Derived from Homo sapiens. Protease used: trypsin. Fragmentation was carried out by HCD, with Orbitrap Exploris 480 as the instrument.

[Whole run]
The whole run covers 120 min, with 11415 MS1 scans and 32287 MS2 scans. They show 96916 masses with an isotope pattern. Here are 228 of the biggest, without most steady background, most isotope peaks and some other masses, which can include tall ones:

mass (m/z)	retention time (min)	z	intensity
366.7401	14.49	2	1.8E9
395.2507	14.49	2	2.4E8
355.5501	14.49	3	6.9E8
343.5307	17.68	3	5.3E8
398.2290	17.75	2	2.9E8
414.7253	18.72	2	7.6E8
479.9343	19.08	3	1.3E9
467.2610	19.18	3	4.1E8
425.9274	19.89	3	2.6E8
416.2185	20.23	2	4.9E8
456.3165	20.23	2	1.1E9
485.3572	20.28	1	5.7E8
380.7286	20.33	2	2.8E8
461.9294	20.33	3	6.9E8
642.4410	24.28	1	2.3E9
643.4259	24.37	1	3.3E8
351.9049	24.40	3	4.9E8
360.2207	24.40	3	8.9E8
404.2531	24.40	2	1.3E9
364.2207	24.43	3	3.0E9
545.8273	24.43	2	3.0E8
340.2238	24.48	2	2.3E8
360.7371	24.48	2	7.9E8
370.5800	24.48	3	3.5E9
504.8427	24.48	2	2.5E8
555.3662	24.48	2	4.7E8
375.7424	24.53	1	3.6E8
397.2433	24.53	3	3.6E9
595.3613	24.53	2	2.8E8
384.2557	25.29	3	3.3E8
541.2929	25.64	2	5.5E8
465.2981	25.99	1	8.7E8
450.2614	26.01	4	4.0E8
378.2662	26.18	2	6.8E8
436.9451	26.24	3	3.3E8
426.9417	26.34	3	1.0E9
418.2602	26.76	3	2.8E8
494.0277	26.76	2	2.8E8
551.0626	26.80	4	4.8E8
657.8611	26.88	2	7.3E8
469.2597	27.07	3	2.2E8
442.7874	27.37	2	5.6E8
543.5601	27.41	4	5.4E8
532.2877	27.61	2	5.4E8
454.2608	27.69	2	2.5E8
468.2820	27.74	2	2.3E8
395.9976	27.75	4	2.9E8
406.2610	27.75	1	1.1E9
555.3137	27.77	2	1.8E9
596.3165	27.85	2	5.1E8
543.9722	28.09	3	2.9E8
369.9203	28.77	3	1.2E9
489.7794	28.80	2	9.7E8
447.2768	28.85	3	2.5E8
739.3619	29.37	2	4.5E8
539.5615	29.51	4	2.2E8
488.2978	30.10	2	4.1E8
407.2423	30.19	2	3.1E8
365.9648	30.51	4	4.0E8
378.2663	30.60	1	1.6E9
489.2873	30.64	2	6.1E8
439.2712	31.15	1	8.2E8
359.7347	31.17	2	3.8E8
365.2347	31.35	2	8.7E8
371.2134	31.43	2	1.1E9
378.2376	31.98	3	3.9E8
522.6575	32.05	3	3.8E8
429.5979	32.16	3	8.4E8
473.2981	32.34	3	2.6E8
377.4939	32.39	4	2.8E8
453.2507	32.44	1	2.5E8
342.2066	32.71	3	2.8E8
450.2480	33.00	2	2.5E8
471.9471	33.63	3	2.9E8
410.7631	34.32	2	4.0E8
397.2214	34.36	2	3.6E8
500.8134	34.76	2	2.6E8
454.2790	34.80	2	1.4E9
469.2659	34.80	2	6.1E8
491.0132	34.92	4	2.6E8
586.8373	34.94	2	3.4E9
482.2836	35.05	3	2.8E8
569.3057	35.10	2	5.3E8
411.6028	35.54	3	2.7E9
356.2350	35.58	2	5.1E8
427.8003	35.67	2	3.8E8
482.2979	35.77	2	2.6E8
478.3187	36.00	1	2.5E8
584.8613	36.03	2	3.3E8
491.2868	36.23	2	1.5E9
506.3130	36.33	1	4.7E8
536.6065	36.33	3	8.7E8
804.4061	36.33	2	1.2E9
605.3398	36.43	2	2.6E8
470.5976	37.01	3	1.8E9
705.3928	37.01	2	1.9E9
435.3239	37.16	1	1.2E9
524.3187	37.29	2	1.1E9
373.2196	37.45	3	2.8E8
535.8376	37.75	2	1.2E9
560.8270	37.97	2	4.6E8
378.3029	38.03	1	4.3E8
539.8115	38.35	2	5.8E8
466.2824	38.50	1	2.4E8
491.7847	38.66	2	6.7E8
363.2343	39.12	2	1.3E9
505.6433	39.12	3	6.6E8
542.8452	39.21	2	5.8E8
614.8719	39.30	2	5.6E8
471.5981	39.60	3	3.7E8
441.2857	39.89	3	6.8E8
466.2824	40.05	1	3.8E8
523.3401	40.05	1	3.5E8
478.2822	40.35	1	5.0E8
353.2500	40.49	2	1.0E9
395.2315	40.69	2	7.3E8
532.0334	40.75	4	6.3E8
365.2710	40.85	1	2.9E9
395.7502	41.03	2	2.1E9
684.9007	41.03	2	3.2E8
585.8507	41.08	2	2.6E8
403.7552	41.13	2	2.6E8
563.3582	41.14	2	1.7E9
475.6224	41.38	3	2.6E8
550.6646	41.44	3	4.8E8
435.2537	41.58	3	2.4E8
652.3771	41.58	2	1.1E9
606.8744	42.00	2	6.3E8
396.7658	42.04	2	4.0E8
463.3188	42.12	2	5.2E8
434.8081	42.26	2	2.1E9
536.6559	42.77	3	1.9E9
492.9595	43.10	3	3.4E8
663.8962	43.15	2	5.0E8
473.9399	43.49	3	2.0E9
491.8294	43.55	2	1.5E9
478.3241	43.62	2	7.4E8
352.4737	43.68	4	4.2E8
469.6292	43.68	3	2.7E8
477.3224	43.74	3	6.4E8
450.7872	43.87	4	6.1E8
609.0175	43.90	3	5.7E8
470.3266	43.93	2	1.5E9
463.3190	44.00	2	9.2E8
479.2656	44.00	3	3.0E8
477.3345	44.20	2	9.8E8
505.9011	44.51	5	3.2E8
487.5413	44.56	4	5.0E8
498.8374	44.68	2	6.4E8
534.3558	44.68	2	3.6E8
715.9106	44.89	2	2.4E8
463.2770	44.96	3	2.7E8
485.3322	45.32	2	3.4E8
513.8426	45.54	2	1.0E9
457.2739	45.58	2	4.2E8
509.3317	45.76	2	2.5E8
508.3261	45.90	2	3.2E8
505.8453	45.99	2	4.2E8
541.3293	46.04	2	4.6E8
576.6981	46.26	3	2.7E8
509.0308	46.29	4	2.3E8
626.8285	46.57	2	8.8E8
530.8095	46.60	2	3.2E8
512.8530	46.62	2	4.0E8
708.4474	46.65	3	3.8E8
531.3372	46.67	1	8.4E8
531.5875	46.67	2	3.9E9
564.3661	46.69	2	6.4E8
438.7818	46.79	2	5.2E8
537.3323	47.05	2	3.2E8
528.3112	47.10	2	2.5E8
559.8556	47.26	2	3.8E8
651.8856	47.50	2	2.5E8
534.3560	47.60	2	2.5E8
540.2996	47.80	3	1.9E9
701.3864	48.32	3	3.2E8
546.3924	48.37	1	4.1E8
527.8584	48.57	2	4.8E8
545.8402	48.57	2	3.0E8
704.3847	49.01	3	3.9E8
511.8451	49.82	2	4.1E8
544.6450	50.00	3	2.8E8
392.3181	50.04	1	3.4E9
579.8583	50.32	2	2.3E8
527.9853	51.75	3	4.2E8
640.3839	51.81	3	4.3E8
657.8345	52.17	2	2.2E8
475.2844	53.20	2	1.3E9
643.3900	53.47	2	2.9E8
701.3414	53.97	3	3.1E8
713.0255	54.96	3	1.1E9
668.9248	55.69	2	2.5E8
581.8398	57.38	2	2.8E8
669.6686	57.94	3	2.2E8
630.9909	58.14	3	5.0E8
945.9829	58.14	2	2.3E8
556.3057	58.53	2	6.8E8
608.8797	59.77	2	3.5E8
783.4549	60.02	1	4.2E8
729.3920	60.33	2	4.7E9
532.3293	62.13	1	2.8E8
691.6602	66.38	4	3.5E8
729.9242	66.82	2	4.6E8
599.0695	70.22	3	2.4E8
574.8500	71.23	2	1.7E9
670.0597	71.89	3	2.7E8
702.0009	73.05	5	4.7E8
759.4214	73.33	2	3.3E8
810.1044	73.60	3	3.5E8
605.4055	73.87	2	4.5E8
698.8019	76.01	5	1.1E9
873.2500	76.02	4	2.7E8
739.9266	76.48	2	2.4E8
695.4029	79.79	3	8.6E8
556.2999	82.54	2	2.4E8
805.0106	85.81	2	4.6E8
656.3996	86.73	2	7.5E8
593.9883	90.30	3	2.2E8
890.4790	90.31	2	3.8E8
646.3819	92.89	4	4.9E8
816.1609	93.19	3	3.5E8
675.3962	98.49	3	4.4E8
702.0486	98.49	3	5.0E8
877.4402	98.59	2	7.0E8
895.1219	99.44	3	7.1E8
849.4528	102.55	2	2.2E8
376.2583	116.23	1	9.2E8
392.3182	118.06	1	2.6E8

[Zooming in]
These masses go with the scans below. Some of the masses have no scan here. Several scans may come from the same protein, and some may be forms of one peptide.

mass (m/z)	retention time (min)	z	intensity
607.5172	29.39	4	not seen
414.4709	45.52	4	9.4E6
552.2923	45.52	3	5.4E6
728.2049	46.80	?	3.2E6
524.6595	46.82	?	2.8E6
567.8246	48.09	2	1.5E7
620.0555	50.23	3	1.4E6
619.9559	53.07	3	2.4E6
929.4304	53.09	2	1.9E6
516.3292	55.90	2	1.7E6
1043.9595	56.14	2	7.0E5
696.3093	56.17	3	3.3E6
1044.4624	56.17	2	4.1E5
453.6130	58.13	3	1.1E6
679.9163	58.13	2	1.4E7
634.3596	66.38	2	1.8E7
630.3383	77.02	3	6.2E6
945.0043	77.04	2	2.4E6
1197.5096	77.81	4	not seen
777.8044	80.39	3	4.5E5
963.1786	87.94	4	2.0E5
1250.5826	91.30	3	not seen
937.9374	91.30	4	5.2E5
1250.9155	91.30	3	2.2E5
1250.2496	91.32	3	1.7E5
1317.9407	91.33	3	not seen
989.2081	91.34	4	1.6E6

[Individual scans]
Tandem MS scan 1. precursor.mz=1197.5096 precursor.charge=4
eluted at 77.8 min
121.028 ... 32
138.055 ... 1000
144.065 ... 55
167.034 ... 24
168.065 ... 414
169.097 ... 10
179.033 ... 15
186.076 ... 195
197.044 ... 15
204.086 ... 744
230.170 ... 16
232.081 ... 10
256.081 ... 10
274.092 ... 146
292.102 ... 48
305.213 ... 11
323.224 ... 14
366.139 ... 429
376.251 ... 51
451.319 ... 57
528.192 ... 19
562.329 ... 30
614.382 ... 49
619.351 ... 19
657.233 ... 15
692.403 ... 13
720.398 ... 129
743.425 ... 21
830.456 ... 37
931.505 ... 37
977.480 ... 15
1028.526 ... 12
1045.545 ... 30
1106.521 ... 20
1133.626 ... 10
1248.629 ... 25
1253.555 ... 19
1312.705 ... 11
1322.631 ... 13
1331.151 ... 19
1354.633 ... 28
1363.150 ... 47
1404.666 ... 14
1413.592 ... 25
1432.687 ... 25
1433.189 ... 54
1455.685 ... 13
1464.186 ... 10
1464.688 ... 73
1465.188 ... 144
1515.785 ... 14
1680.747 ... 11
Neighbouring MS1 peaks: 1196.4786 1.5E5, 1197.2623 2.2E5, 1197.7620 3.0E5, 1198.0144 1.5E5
Assignments:
m/z 451.319: y1
m/z 614.382: y2
m/z 743.425: y3
m/z 830.456: y4
m/z 931.505: y5
m/z 1045.545: y6
m/z 1312.705: y9
m/z 376.251: b1
m/z 562.329: b2
m/z 619.351: b3
m/z 720.398: b4
m/z 977.480: b6
m/z 1106.521: b7
m/z 1253.555: b8
m/z 1413.592: b9
m/z 1680.747: b12
m/z 1028.526: y6-NH3
m/z 692.403: a4
m/z 138.055: oxonium HexNAc fragment
m/z 144.065: oxonium HexNAc fragment
m/z 168.065: oxonium HexNAc-2H2O
m/z 186.076: oxonium HexNAc-H2O
m/z 204.086: oxonium HexNAc
m/z 366.139: oxonium HexHexNAc
m/z 528.192: oxonium Hex2HexNAc
m/z 1363.150: Y0 2+
m/z 1464.688: Y1 2+
m/z 169.097: int(PA)
m/z 305.213: tag ion
m/z 1465.188: Y1 2+ 13C
Peptide call: (tmtpro)-AWGTPC(cam)EM(ox)C(cam)PAVNTSEYK(tmtpro) with an N-glycan of about 2061 Da, composition not settled, taking the precursor as the M+1 isotope peak, 0.90
Source protein: Fibrillin-1 (FBN1, P35555)

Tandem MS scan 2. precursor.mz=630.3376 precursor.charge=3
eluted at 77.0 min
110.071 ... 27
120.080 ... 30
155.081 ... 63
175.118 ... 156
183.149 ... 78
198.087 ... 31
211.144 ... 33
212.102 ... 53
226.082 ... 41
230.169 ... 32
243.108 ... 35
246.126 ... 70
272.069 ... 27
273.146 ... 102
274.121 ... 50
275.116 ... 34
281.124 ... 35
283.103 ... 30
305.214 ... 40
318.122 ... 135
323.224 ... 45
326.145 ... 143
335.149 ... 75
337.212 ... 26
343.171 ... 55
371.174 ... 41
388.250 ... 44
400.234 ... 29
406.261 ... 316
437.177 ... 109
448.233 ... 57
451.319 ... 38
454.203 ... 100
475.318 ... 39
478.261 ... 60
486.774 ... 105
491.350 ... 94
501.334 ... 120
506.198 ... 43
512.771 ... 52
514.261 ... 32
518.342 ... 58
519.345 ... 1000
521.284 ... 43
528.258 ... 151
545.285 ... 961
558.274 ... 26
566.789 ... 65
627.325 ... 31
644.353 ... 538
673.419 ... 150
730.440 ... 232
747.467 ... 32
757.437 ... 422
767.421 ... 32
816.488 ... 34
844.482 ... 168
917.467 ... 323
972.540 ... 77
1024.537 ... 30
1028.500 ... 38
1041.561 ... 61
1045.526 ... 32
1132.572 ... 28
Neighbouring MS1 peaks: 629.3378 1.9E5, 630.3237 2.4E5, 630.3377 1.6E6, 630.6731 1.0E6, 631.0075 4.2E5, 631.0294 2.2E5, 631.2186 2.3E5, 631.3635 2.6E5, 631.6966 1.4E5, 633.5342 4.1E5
Assignments:
m/z 175.118: y1
m/z 335.149: y2
m/z 448.233: y3
m/z 545.285: y4
m/z 273.146: y4 2+
m/z 644.353: y5
m/z 757.437: y6
m/z 917.467: y7
m/z 1045.526: y8
m/z 406.261: b1
m/z 519.345: b2
m/z 673.419: b4
m/z 730.440: b5
m/z 844.482: b6
m/z 972.540: b7
m/z 1132.572: b8
m/z 318.122: y2-NH3
m/z 528.258: y4-NH3
m/z 627.325: y5-NH3
m/z 1028.500: y8-NH3
m/z 501.334: b2-H2O
m/z 491.350: a2
m/z 816.488: a6
m/z 155.081: int(PG)
m/z 183.149: int(LP-CO)
m/z 211.144: int(LP)
m/z 212.102: int(PGG)
m/z 243.108: int(NQ)
m/z 246.126: int(C(cam)I-CO)
m/z 274.121: int(C(cam)I)
m/z 326.145: int(PGGN)
m/z 371.174: int(PIC(cam))
m/z 454.203: int(PGGNQ)
m/z 305.214: tag ion
Peptide call: (tmtpro)-TLPGGNQC(cam)IVPIC(cam)R, 0.99
Source protein: Fibrillin-1 (FBN1, P35555) (or a close relative)

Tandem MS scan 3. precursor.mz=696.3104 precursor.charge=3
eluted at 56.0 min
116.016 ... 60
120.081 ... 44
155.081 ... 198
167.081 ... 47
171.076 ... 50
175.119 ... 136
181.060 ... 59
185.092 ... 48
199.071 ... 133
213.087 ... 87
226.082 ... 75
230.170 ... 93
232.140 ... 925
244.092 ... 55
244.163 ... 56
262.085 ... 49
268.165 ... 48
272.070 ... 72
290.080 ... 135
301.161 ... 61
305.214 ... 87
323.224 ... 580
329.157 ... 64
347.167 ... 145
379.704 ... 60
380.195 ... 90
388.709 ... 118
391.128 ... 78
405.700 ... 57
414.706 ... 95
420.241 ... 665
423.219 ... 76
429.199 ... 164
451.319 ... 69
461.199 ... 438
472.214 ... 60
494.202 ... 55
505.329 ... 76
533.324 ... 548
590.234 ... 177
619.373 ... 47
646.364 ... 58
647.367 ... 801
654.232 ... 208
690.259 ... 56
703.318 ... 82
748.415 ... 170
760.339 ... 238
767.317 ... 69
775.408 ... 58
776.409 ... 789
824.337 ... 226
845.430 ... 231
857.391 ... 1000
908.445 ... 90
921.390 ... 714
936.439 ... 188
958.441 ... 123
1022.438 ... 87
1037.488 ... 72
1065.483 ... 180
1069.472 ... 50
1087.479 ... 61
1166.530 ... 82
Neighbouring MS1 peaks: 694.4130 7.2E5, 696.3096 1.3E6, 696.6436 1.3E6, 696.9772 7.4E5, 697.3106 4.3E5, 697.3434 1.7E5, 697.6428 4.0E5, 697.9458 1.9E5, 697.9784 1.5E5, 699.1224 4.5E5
Assignments:
m/z 175.119: y1
m/z 232.140: y2
m/z 347.167: y3
m/z 494.202: y4
m/z 654.232: y5
m/z 767.317: y6
m/z 824.337: y7
m/z 921.390: y8
m/z 461.199: y8 2+
m/z 1022.438: y9
m/z 420.241: b1
m/z 533.324: b2
m/z 647.367: b3
m/z 776.409: b4
m/z 936.439: b5
m/z 1065.483: b6
m/z 1166.530: b7
m/z 329.157: y3-H2O
m/z 590.234: y5-CH4SO
m/z 703.318: y6-CH4SO
m/z 760.339: y7-CH4SO
m/z 857.391: y8-CH4SO
m/z 429.199: y8-CH4SO 2+
m/z 958.441: y9-CH4SO
m/z 1087.479: y10-CH4SO
m/z 505.329: a2
m/z 619.373: a3
m/z 748.415: a4
m/z 908.445: a5
m/z 1037.488: a6
m/z 155.081: int(PG)
m/z 226.082: int(NE-H2O)
m/z 244.092: int(NE)
m/z 262.085: int(EC(cam)-CO)
m/z 268.165: int(PGI)
m/z 272.070: int(EC(cam)-H2O)
m/z 290.080: int(EC(cam))
m/z 391.128: int(C(cam)ET)
m/z 690.259: int(PGIC(cam)M(ox)N(deam))
m/z 305.214: tag ion
Peptide call: (tmtpro)-DINEC(cam)ETPGIC(cam)M(ox)N(deam)GR, 0.99
Source protein: Fibrillin-1 (FBN1, P35555)

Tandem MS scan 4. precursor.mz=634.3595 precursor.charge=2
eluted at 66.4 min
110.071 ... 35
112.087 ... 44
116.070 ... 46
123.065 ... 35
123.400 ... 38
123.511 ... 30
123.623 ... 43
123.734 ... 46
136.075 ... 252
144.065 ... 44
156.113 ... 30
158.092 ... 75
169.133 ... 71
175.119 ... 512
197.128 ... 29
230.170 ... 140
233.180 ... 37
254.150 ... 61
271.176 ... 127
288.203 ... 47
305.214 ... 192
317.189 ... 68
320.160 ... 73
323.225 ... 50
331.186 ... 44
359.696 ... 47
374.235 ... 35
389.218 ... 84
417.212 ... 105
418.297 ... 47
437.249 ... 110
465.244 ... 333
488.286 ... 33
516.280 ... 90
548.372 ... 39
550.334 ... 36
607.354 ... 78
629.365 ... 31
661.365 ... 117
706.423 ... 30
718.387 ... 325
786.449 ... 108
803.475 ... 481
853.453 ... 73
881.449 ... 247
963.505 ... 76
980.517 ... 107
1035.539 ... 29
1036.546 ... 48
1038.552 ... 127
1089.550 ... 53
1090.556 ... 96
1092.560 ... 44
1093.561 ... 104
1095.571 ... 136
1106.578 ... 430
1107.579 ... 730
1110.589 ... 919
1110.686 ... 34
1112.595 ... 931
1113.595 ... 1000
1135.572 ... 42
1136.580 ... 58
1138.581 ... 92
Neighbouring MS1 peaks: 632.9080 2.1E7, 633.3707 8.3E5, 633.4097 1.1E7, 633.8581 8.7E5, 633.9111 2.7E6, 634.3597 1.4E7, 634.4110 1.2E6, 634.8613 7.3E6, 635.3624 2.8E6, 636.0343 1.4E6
Assignments:
m/z 175.119: y1
m/z 288.203: y2
m/z 550.334: y4
m/z 607.354: y5
m/z 706.423: y6
m/z 803.475: y7
m/z 465.244: b1
m/z 661.365: b3
m/z 718.387: b4
m/z 881.449: b5
m/z 980.517: b6
m/z 158.092: y1-NH3
m/z 271.176: y2-NH3
m/z 786.449: y7-NH3
m/z 437.249: a1
m/z 853.453: a5
m/z 254.150: int(PVG)
m/z 320.160: int(VGY)
m/z 417.212: int(PVGY)
m/z 516.280: int(PVGYV)
m/z 629.365: int(PVGYVL)
m/z 112.087: imm. R-NH3
m/z 136.075: imm. Y
m/z 305.214: tag ion
Peptide call: (tmtpro)-C(cam)PVGYVLR, 0.99
Source protein: Fibrillin-1 (FBN1, P35555)

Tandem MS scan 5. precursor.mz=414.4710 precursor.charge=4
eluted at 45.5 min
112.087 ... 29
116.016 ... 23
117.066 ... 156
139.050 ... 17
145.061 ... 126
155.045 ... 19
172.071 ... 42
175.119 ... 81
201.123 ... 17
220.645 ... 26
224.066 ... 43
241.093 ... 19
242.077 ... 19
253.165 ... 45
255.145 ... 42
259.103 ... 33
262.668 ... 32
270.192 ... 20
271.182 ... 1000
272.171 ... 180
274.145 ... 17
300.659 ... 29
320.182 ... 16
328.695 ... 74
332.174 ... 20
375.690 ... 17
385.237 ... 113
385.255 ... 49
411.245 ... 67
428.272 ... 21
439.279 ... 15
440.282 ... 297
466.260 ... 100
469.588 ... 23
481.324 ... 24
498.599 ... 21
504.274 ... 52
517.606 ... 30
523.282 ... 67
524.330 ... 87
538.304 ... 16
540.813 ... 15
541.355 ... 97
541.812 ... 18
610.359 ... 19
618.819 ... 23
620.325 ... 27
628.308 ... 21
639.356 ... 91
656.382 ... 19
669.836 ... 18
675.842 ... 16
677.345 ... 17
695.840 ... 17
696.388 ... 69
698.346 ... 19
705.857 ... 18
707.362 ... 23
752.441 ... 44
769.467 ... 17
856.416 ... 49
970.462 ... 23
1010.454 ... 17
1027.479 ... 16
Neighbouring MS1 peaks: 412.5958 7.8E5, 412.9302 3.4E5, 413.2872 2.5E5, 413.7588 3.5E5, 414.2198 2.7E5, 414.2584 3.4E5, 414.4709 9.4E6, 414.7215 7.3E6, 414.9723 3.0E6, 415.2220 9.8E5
Assignments:
m/z 175.119: y1
m/z 272.171: y2
m/z 428.272: y3
m/z 541.355: y4
m/z 271.182: y4 2+
m/z 656.382: y5
m/z 328.695: y5 2+
m/z 769.467: y6
m/z 385.237: y6 2+
m/z 255.145: y2-NH3
m/z 411.245: y3-NH3
m/z 524.330: y4-NH3
m/z 262.668: y4-NH3 2+
m/z 639.356: y5-NH3
m/z 320.182: y5-NH3 2+
m/z 752.441: y6-NH3
m/z 172.071: int(GN)
m/z 270.192: int(IR)
m/z 112.087: imm. R-NH3
Peptide call: (tmtpro)-SGNC(cam)YLDIRPR, 0.99
Source protein: Fibrillin-1 (FBN1, P35555)

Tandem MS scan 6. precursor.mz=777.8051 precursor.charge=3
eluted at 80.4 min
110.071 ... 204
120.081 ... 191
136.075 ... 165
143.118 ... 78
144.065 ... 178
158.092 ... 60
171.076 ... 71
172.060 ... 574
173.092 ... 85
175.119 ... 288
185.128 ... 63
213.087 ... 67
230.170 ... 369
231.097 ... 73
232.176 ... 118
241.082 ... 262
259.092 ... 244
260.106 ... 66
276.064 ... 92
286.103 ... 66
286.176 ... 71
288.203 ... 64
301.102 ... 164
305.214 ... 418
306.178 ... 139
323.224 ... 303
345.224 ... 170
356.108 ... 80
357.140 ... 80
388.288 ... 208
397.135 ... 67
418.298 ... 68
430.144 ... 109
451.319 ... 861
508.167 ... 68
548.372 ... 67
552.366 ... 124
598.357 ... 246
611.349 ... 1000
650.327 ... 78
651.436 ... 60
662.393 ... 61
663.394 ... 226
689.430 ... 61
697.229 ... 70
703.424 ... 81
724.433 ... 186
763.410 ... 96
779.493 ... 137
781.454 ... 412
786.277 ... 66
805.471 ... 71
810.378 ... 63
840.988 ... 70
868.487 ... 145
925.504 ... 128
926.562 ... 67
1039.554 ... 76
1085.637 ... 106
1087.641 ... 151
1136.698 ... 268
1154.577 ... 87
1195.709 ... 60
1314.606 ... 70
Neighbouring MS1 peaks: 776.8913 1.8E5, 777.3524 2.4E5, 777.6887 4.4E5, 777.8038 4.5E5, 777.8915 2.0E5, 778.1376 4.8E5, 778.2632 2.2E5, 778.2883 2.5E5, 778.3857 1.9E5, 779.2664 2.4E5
Assignments:
m/z 451.319: y1
m/z 552.366: y2
m/z 651.436: y3
m/z 779.493: y5
m/z 926.562: y6
m/z 1136.698: y8
m/z 650.327: b3
m/z 763.410: b4
m/z 1195.709: b5
m/z 598.357: b5 2+
m/z 703.424: b7 2+
m/z 805.471: b9 2+
m/z 840.988: b10 2+
m/z 120.081: imm. F
m/z 305.214: tag ion
Peptide call: (tmtpro)-GQC(cam)IK(tmtpro)PLFGAVTK(tmtpro), 0.99
Source protein: Fibrillin-1 (FBN1, P35555)

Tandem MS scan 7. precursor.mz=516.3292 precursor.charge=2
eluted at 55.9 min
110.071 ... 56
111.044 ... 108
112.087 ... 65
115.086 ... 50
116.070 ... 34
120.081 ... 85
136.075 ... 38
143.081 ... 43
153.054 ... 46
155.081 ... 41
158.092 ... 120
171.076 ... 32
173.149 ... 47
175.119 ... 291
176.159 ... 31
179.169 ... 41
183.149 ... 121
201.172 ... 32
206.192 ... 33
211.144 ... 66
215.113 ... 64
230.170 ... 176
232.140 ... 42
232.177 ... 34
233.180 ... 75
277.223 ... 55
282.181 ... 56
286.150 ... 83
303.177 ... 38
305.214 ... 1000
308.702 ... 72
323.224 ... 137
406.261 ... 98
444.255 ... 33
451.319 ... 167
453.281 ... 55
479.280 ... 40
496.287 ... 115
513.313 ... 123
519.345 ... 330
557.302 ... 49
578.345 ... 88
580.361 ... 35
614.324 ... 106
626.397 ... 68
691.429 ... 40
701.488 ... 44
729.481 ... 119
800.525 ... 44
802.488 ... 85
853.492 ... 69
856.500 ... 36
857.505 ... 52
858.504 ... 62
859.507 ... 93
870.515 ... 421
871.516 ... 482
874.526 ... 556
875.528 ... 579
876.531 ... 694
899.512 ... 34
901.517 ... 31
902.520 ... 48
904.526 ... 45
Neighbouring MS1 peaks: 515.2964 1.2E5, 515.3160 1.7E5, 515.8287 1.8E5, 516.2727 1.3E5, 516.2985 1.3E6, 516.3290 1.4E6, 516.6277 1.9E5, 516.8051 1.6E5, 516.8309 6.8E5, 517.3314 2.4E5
Assignments:
m/z 175.119: y1
m/z 232.140: y2
m/z 303.177: y3
m/z 513.313: y5
m/z 626.397: y6
m/z 406.261: b1
m/z 519.345: b2
m/z 729.481: b4
m/z 800.525: b5
m/z 158.092: y1-NH3
m/z 215.113: y2-NH3
m/z 286.150: y3-NH3
m/z 496.287: y5-NH3
m/z 701.488: a4
m/z 112.087: imm. R-NH3
m/z 305.214: tag ion
Peptide call: (tmtpro)-TLPIAGR, 0.98
Source protein: Fibrillin-1 (FBN1, P35555)

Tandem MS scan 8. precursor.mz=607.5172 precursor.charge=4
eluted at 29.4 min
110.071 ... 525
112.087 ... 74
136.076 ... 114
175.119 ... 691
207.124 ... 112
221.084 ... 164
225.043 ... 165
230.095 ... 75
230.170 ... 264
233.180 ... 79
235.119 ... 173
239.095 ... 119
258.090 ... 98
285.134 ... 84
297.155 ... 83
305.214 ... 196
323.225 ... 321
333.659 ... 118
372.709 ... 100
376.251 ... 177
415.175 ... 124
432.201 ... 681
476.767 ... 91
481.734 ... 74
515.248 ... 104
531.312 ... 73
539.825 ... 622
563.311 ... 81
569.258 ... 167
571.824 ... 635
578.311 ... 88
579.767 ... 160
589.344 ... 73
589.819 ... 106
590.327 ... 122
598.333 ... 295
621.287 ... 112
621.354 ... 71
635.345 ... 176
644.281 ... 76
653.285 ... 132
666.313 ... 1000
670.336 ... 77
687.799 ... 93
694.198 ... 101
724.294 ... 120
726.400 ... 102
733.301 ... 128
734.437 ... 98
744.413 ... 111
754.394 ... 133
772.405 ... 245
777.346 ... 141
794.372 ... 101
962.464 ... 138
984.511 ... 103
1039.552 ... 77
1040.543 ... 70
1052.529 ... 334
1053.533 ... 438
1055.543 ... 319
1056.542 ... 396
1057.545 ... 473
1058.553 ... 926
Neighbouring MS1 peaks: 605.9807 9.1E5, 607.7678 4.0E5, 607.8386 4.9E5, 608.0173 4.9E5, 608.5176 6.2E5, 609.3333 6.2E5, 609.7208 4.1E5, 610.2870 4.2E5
Assignments:
m/z 175.119: y1
m/z 432.201: y3
m/z 569.258: y4
m/z 285.134: y4 2+
m/z 666.313: y5
m/z 333.659: y5 2+
m/z 794.372: y6
m/z 962.464: y8
m/z 481.734: y8 2+
m/z 376.251: b1
m/z 635.345: b3
m/z 772.405: b4
m/z 515.248: b6 2+
m/z 579.767: b7 2+
m/z 653.285: b8 2+
m/z 733.301: b9 2+
m/z 415.175: y3-NH3
m/z 777.346: y6-NH3
m/z 754.394: b4-H2O
m/z 644.281: b8-H2O 2+
m/z 724.294: b9-H2O 2+
m/z 744.413: a4
m/z 297.155: int(PAQ)
m/z 694.198: int(PC(cam)EM(ox)C(cam))
m/z 110.071: imm. H
m/z 112.087: imm. R-NH3
m/z 305.214: tag ion
Peptide call: (tmtpro)-AW(ox)GHPC(cam)EM(ox)C(cam)PAQPHPC(cam)R, 0.75
Source protein: Fibrillin-1 (FBN1, P35555), if the peptide is right

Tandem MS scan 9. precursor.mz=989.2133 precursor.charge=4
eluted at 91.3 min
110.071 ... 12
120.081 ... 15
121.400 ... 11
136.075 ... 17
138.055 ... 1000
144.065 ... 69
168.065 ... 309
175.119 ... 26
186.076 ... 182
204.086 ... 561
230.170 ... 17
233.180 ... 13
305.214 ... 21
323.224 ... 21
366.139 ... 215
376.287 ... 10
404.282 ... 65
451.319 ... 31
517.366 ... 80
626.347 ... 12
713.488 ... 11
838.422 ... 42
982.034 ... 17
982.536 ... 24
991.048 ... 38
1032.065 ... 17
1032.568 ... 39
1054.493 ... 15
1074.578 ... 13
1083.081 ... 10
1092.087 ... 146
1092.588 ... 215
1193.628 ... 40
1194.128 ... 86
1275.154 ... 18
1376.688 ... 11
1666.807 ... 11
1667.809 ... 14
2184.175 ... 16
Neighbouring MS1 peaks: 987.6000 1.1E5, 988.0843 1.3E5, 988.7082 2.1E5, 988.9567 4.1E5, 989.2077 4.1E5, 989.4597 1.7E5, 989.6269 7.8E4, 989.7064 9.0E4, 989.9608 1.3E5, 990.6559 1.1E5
Assignments:
m/z 175.119: y1
m/z 838.422: y6
m/z 1054.493: y8
m/z 404.282: b1
m/z 517.366: b2
m/z 713.488: b4
m/z 376.287: a1
m/z 138.055: oxonium HexNAc fragment
m/z 144.065: oxonium HexNAc fragment
m/z 168.065: oxonium HexNAc-2H2O
m/z 186.076: oxonium HexNAc-H2O
m/z 204.086: oxonium HexNAc
m/z 366.139: oxonium HexHexNAc
m/z 1092.087: Y1 2+
m/z 1193.628: Y2 2+
m/z 136.075: imm. Y
m/z 305.214: tag ion
m/z 1092.588: Y1 2+ 13C
m/z 1194.128: Y2 2+ 13C
Peptide call: (tmtpro)-VLPVNVTDYC(cam)QLVR, glycosylated (about 1972 Da of glycan, composition uncertain), taking the precursor as the M+2 isotope peak, 0.90
Source protein: Fibrillin-1 (FBN1, P35555)

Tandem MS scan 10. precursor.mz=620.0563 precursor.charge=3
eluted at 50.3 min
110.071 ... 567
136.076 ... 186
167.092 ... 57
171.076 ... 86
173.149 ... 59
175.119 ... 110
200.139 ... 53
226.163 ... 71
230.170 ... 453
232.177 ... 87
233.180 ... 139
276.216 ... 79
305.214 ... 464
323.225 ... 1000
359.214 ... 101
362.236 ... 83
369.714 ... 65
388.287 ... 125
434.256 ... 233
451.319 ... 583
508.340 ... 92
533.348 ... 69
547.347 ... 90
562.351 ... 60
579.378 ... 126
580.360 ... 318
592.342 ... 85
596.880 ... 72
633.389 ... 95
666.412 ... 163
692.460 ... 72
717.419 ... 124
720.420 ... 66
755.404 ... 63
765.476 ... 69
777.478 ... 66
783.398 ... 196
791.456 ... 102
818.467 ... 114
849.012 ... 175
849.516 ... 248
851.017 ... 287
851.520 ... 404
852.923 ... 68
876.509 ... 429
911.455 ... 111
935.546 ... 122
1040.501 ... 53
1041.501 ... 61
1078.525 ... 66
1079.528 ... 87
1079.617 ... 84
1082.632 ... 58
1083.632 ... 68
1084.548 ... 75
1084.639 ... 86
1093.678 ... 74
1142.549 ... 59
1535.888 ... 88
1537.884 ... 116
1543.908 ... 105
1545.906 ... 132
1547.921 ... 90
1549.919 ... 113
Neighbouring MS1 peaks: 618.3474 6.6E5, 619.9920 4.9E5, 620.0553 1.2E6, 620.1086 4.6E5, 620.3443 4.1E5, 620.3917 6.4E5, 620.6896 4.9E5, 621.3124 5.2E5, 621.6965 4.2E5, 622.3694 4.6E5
Assignments:
m/z 451.319: y1
m/z 226.163: y1 2+
m/z 579.378: y2
m/z 666.412: y3
m/z 765.476: y4
m/z 1093.678: b4
m/z 547.347: b4 2+
m/z 596.880: b5 2+
m/z 562.351: y2-NH3
m/z 876.509: y5-H2O
m/z 305.214: tag ion
Peptide call: (tmtpro)-K(tmtpro)LNEVSQK(tmtpro), 0.95
Source protein: Fibrillin-1 (FBN1, P35555)

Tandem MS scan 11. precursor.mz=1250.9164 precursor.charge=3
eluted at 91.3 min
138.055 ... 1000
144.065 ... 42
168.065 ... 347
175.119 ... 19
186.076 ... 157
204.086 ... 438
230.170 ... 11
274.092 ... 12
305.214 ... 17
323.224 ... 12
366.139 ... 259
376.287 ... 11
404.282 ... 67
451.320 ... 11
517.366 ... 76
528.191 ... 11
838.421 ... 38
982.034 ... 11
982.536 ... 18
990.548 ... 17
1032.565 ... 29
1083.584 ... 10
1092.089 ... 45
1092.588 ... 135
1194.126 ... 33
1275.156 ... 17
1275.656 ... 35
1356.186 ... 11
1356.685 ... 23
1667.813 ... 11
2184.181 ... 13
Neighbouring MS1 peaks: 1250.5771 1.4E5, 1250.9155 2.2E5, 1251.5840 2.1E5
Assignments:
m/z 175.119: y1
m/z 838.421: y6
m/z 404.282: b1
m/z 517.366: b2
m/z 376.287: a1
m/z 138.055: oxonium HexNAc fragment
m/z 144.065: oxonium HexNAc fragment
m/z 168.065: oxonium HexNAc-2H2O
m/z 186.076: oxonium HexNAc-H2O
m/z 204.086: oxonium HexNAc
m/z 366.139: oxonium HexHexNAc
m/z 528.191: oxonium Hex2HexNAc
m/z 990.548: Y0 2+
m/z 1092.089: Y1 2+
m/z 305.214: tag ion
Peptide call: (tmtpro)-VLPVNVTDYC(cam)QLVR, glycosylated (about 1769 Da of glycan, composition uncertain), taking the precursor as the M+2 isotope peak, 0.90
Source protein: Fibrillin-1 (FBN1, P35555)

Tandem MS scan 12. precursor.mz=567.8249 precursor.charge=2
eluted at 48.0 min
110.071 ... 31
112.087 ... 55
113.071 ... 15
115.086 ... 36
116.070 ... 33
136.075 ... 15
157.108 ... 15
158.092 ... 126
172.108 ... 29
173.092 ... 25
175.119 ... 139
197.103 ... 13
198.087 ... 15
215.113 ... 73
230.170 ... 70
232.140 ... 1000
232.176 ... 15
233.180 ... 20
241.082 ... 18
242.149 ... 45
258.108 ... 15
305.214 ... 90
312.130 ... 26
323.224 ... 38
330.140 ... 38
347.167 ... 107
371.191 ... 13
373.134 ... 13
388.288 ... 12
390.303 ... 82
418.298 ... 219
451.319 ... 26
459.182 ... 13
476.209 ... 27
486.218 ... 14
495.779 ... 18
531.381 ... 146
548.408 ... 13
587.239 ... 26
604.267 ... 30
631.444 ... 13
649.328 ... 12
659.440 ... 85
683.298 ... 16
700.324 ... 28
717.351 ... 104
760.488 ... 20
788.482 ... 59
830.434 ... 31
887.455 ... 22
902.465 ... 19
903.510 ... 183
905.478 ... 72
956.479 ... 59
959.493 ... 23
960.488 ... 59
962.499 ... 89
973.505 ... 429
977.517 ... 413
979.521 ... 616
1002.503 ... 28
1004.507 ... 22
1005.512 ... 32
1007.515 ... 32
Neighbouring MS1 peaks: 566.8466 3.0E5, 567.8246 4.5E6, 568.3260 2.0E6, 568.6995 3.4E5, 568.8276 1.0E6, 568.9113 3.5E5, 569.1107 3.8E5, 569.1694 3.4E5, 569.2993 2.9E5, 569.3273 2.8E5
Assignments:
m/z 175.119: y1
m/z 232.140: y2
m/z 347.167: y3
m/z 476.209: y4
m/z 604.267: y5
m/z 717.351: y6
m/z 418.298: b1
m/z 531.381: b2
m/z 659.440: b3
m/z 788.482: b4
m/z 903.510: b5
m/z 157.108: y1-H2O
m/z 158.092: y1-NH3
m/z 215.113: y2-NH3
m/z 330.140: y3-NH3
m/z 459.182: y4-NH3
m/z 587.239: y5-NH3
m/z 700.324: y6-NH3
m/z 390.303: a1
m/z 631.444: a3
m/z 760.488: a4
m/z 242.149: int(LQ)
m/z 258.108: int(QE)
m/z 371.191: int(LQE)
m/z 373.134: int(QED)
m/z 486.218: int(LQED)
m/z 112.087: imm. R-NH3
m/z 305.214: tag ion
Peptide call: (tmtpro)-ILQEDGR, 0.99
Source protein: Fibrillin-1 (FBN1, P35555)

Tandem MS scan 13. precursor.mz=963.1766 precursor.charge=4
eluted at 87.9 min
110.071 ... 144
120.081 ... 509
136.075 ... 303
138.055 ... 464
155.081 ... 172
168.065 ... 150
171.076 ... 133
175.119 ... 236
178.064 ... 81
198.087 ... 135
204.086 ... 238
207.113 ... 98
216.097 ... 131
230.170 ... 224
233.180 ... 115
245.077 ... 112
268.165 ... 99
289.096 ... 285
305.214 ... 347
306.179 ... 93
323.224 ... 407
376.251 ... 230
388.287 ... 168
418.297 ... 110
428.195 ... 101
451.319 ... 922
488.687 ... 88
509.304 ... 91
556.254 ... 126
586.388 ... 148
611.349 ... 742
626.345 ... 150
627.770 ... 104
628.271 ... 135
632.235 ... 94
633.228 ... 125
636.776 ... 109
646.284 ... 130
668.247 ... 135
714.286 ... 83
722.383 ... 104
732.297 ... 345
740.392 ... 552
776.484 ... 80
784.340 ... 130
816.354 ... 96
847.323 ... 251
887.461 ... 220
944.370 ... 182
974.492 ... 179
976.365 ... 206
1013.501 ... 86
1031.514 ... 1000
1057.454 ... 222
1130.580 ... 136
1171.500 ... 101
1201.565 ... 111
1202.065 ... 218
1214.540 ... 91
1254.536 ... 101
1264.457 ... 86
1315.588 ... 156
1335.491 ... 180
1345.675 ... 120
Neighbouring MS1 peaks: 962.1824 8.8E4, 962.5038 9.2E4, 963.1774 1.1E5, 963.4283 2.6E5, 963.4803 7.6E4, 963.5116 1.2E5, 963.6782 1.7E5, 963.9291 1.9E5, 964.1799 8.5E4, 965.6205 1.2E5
Assignments:
m/z 451.319: y1
m/z 611.349: y2
m/z 306.179: y2 2+
m/z 740.392: y3
m/z 887.461: y4
m/z 974.492: y5
m/z 1031.514: y6
m/z 1130.580: y7
m/z 1345.675: y9
m/z 1201.565: y19 2+
m/z 633.228: b6
m/z 732.297: b7
m/z 847.323: b8
m/z 976.365: b9
m/z 1264.457: b11
m/z 1335.491: b12
m/z 722.383: y3-H2O
m/z 1013.501: y6-H2O
m/z 714.286: b7-H2O
m/z 155.081: int(PG)
m/z 198.087: int(NT-H2O)
m/z 216.097: int(NT)
m/z 245.077: int(DE)
m/z 268.165: int(IPG)
m/z 289.096: int(C(cam)Q)
m/z 428.195: int(PGLC(cam))
m/z 556.254: int(PGLC(cam)Q)
m/z 120.081: imm. F
m/z 305.214: tag ion
m/z 1202.065: y19 2+ 13C
Peptide call: TGAC(cam)QDVDEC(cam)QAIPGLC(cam)QGGNC(cam)INTVGSFEC(cam)K(tmtpro), 0.90
Source protein: Fibrillin-1 (FBN1, P35555)

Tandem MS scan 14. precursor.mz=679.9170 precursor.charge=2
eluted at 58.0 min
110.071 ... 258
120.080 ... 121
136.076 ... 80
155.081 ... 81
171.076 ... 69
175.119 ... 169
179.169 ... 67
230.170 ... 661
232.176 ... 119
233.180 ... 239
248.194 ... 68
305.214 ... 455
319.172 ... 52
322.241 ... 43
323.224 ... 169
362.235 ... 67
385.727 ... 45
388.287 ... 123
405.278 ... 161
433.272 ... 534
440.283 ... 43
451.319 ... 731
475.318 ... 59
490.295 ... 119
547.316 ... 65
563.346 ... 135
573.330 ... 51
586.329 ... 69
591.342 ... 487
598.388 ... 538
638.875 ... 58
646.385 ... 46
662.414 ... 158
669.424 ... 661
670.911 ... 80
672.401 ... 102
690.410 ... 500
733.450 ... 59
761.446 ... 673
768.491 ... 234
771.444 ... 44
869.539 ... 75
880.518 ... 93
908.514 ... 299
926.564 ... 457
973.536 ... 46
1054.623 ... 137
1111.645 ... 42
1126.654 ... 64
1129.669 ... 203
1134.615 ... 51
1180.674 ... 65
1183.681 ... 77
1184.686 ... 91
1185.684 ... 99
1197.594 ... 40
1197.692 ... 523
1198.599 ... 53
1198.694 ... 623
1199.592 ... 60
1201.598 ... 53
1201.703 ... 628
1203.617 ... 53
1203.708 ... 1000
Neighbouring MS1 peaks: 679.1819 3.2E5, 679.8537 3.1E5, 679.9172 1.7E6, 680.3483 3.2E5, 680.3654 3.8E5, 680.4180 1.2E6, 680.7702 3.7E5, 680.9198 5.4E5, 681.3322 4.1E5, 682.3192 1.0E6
Assignments:
m/z 451.319: y1
m/z 598.388: y2
m/z 669.424: y3
m/z 768.491: y4
m/z 869.539: y5
m/z 926.564: y6
m/z 433.272: b1
m/z 490.295: b2
m/z 591.342: b3
m/z 690.410: b4
m/z 761.446: b5
m/z 908.514: b6
m/z 573.330: b3-H2O
m/z 672.401: b4-H2O
m/z 405.278: a1
m/z 563.346: a3
m/z 662.414: a4
m/z 733.450: a5
m/z 880.518: a6
m/z 670.911: precursor-H2O 2+
m/z 120.080: imm. F
m/z 305.214: tag ion
Peptide call: (tmtpro)-QGTVAFK(tmtpro), 0.99
Source protein: Fibrillin-1 (FBN1, P35555)

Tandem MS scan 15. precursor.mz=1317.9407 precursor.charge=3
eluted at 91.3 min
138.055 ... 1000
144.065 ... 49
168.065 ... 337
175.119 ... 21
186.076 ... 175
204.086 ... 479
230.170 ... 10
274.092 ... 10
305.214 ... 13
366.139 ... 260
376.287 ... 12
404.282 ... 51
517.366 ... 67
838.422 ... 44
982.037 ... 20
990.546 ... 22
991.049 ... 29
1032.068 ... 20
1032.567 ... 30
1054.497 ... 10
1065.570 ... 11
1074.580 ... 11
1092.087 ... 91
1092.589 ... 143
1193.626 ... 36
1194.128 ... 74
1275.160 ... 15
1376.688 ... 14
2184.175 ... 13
Assignments:
m/z 175.119: y1
m/z 838.422: y6
m/z 1054.497: y8
m/z 404.282: b1
m/z 517.366: b2
m/z 376.287: a1
m/z 138.055: oxonium HexNAc fragment
m/z 144.065: oxonium HexNAc fragment
m/z 168.065: oxonium HexNAc-2H2O
m/z 186.076: oxonium HexNAc-H2O
m/z 204.086: oxonium HexNAc
m/z 366.139: oxonium HexHexNAc
m/z 990.546: Y0 2+
m/z 1092.087: Y1 2+
m/z 1193.626: Y2 2+
m/z 305.214: tag ion
m/z 991.049: Y0 2+ 13C
m/z 1092.589: Y1 2+ 13C
m/z 1194.128: Y2 2+ 13C
Peptide call: (tmtpro)-VLPVNVTDYC(cam)QLVR, glycosylated (about 1972 Da of glycan, composition uncertain), 0.90
Source protein: Fibrillin-1 (FBN1, P35555)

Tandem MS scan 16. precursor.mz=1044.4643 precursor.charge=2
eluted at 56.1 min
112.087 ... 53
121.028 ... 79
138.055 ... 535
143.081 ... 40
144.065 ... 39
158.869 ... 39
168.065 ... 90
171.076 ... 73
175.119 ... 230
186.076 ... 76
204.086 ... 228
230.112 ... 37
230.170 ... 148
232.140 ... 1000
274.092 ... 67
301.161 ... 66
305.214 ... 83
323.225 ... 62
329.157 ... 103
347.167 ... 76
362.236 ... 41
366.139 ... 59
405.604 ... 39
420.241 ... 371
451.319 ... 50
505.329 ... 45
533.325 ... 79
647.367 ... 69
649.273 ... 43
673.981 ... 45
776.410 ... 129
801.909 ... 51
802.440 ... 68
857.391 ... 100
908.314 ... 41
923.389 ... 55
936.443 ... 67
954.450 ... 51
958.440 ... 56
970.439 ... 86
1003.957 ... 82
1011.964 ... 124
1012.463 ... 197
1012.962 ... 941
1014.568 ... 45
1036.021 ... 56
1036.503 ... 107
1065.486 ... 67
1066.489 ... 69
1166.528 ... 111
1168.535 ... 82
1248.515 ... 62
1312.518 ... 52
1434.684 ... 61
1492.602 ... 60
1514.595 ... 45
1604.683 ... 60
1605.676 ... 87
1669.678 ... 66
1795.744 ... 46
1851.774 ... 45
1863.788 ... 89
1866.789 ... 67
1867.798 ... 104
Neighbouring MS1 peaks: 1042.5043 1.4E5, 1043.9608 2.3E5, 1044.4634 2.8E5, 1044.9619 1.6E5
Assignments:
m/z 175.119: y1
m/z 232.140: y2
m/z 347.167: y3
m/z 420.241: b1
m/z 533.325: b2
m/z 647.367: b3
m/z 776.410: b4
m/z 936.443: b5
m/z 1065.486: b6
m/z 1166.528: b7
m/z 329.157: y3-H2O
m/z 857.391: y8-CH4SO
m/z 958.440: y9-CH4SO
m/z 505.329: a2
m/z 1011.964: precursor-CH4SO 2+
m/z 112.087: imm. R-NH3
m/z 305.214: tag ion
m/z 1012.463: precursor-CH4SO 2+ 13C
m/z 1066.489: b6 13C
Peptide call: (tmtpro)-DINEC(cam)ETPGIC(cam)M(ox)N(deam)GR as its M+1 isotope, 0.90
Source protein: Fibrillin-1 (FBN1, P35555)

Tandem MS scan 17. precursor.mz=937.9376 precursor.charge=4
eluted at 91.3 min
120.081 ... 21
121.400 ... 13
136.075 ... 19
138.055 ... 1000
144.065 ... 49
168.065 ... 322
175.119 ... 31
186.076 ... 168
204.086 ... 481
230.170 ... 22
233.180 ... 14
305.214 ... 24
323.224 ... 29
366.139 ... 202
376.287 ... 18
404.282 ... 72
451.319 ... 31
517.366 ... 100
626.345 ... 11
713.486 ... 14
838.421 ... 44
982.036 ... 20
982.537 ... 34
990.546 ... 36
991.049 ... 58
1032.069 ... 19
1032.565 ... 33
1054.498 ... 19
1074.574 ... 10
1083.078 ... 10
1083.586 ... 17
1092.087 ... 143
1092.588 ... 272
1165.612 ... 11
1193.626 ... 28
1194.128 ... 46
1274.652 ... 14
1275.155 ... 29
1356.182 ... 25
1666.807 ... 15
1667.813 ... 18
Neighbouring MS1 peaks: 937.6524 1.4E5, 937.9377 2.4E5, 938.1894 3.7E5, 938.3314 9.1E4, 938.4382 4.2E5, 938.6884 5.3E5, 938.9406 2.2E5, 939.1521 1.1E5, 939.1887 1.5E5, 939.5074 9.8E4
Assignments:
m/z 175.119: y1
m/z 838.421: y6
m/z 1054.498: y8
m/z 404.282: b1
m/z 517.366: b2
m/z 713.486: b4
m/z 376.287: a1
m/z 138.055: oxonium HexNAc fragment
m/z 144.065: oxonium HexNAc fragment
m/z 168.065: oxonium HexNAc-2H2O
m/z 186.076: oxonium HexNAc-H2O
m/z 204.086: oxonium HexNAc
m/z 366.139: oxonium HexHexNAc
m/z 990.546: Y0 2+
m/z 1092.087: Y1 2+
m/z 1193.626: Y2 2+
m/z 1274.652: Y3 2+
m/z 136.075: imm. Y
m/z 305.214: tag ion
m/z 991.049: Y0 2+ 13C
m/z 1092.588: Y1 2+ 13C
m/z 1194.128: Y2 2+ 13C
m/z 1275.155: Y3 2+ 13C
Peptide call: (tmtpro)-VLPVNVTDYC(cam)QLVR, glycosylated (about 1769 Da of glycan, composition uncertain), 0.90
Source protein: Fibrillin-1 (FBN1, P35555)

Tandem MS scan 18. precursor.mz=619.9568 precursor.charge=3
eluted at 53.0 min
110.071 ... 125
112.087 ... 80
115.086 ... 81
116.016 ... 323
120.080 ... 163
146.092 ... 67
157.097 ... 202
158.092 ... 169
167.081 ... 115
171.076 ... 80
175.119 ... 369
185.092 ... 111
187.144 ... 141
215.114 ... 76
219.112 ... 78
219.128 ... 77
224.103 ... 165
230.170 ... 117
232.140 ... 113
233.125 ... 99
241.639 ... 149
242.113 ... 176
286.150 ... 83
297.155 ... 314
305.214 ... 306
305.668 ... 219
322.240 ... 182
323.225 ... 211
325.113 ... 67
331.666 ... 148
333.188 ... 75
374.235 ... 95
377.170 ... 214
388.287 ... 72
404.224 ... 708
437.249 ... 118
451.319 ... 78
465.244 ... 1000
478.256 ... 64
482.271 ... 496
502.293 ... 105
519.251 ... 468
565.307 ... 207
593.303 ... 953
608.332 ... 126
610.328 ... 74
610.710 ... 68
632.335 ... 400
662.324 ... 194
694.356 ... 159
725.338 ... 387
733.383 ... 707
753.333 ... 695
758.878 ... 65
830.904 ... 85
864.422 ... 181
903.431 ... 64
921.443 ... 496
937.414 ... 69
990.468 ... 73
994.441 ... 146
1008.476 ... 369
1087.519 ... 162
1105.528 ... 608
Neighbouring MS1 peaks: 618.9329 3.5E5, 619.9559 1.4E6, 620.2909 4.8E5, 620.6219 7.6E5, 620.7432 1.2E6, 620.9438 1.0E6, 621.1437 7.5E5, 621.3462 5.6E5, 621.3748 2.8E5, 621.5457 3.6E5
Assignments:
m/z 175.119: y1
m/z 232.140: y2
m/z 333.188: y3
m/z 404.224: y4
m/z 519.251: y5
m/z 632.335: y6
m/z 733.383: y7
m/z 864.422: y8
m/z 921.443: y9
m/z 1008.476: y10
m/z 1105.528: y11
m/z 465.244: b1
m/z 593.303: b2
m/z 753.333: b3
m/z 937.414: b5
m/z 994.441: b6
m/z 158.092: y1-NH3
m/z 215.114: y2-NH3
m/z 903.431: y9-H2O
m/z 990.468: y10-H2O
m/z 1087.519: y11-H2O
m/z 437.249: a1
m/z 565.307: a2
m/z 725.338: a3
m/z 157.097: int(PS-CO)
m/z 167.081: int(PS-H2O)
m/z 185.092: int(PS)
m/z 224.103: int(PSG-H2O)
m/z 242.113: int(PSG)
m/z 112.087: imm. R-NH3
m/z 305.214: tag ion
Peptide call: (tmtpro)-C(cam)QC(cam)PSGMTLDATGR, 0.99
Source protein: Fibrillin-1 (FBN1, P35555)

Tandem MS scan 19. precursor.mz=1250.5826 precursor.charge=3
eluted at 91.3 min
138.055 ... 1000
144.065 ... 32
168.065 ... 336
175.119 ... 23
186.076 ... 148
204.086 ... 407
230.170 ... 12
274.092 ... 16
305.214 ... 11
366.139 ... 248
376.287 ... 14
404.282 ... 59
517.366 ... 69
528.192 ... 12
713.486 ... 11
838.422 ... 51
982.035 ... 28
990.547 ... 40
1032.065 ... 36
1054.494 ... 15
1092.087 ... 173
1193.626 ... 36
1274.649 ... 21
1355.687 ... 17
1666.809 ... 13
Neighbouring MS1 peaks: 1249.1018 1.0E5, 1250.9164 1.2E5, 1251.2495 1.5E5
Assignments:
m/z 175.119: y1
m/z 838.422: y6
m/z 1054.494: y8
m/z 404.282: b1
m/z 517.366: b2
m/z 713.486: b4
m/z 376.287: a1
m/z 138.055: oxonium HexNAc fragment
m/z 144.065: oxonium HexNAc fragment
m/z 168.065: oxonium HexNAc-2H2O
m/z 186.076: oxonium HexNAc-H2O
m/z 204.086: oxonium HexNAc
m/z 366.139: oxonium HexHexNAc
m/z 528.192: oxonium Hex2HexNAc
m/z 990.547: Y0 2+
m/z 1092.087: Y1 2+
m/z 1193.626: Y2 2+
m/z 1274.649: Y3 2+
m/z 1355.687: Y4 2+
m/z 305.214: tag ion
Peptide call: (tmtpro)-VLPVNVTDYC(cam)QLVR with an N-glycan of about 1769 Da, composition not settled, taking the precursor as the M+1 isotope peak, 0.90
Source protein: Fibrillin-1 (FBN1, P35555)

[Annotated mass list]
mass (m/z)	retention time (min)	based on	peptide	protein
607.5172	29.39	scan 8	(tmtpro)-AW(ox)GHPC(cam)EM(ox)C(cam)PAQPHPC(cam)R (uncertain)	FBN1, if the peptide is right
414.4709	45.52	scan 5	(tmtpro)-SGNC(cam)YLDIRPR	FBN1
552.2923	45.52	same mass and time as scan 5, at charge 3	(tmtpro)-SGNC(cam)YLDIRPR	FBN1
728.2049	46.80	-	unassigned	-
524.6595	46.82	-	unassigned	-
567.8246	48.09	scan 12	(tmtpro)-ILQEDGR	FBN1
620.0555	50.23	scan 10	(tmtpro)-K(tmtpro)LNEVSQK(tmtpro)	FBN1
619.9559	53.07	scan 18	(tmtpro)-C(cam)QC(cam)PSGMTLDATGR	FBN1
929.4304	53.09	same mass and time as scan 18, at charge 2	(tmtpro)-C(cam)QC(cam)PSGMTLDATGR	FBN1
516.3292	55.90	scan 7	(tmtpro)-TLPIAGR	FBN1
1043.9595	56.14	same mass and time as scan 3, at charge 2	(tmtpro)-DINEC(cam)ETPGIC(cam)M(ox)N(deam)GR	FBN1
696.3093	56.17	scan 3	(tmtpro)-DINEC(cam)ETPGIC(cam)M(ox)N(deam)GR	FBN1
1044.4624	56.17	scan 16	(tmtpro)-DINEC(cam)ETPGIC(cam)M(ox)N(deam)GR as its M+1 isotope	FBN1
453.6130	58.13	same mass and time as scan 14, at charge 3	(tmtpro)-QGTVAFK(tmtpro)	FBN1
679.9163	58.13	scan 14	(tmtpro)-QGTVAFK(tmtpro)	FBN1
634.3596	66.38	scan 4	(tmtpro)-C(cam)PVGYVLR	FBN1
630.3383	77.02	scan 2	(tmtpro)-TLPGGNQC(cam)IVPIC(cam)R	FBN1 (or a close relative)
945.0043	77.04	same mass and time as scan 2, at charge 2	(tmtpro)-TLPGGNQC(cam)IVPIC(cam)R	FBN1 (or a close relative)
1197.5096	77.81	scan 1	(tmtpro)-AWGTPC(cam)EM(ox)C(cam)PAVNTSEYK(tmtpro) with an N-glycan of about 2061 Da, composition not settled, taking the precursor as the M+1 isotope peak	FBN1
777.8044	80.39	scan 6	(tmtpro)-GQC(cam)IK(tmtpro)PLFGAVTK(tmtpro)	FBN1
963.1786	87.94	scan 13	TGAC(cam)QDVDEC(cam)QAIPGLC(cam)QGGNC(cam)INTVGSFEC(cam)K(tmtpro)	FBN1
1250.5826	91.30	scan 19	(tmtpro)-VLPVNVTDYC(cam)QLVR plus an N-glycan near 1769 Da; its composition is open, taking the precursor as the M+1 isotope peak	FBN1
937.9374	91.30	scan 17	(tmtpro)-VLPVNVTDYC(cam)QLVR, glycosylated (about 1769 Da of glycan, composition uncertain)	FBN1
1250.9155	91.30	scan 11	(tmtpro)-VLPVNVTDYC(cam)QLVR, glycosylated (about 1769 Da of glycan, composition uncertain), taking the precursor as the M+2 isotope peak	FBN1
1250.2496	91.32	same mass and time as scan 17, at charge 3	(tmtpro)-VLPVNVTDYC(cam)QLVR carrying about 1769 Da of N-glycan of unsettled composition	FBN1
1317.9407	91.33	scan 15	(tmtpro)-VLPVNVTDYC(cam)QLVR with an N-glycan of about 1972 Da, composition not settled	FBN1
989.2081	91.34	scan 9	(tmtpro)-VLPVNVTDYC(cam)QLVR with an N-glycan of about 1972 Da, composition not settled, taking the precursor as the M+2 isotope peak	FBN1

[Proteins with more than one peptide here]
- Scans 1, 2, 3, 4, 5, 6, 7, 9, 10, 11, 12, 13, 14, 15, 16, 17, 18 and 19: 13 peptides of Fibrillin-1 (FBN1, P35555). These scans cover residues 73-86, 241-272, 278-285, 444-457, 613-627, 668-680, 935-948, 968-974, 1531-1541, 1569-1586, 2232-2239, 2381-2387 and 2475-2481 of its 2871 residues. 1 of the peptides could also come from a close relative. Scan 8 may belong here too.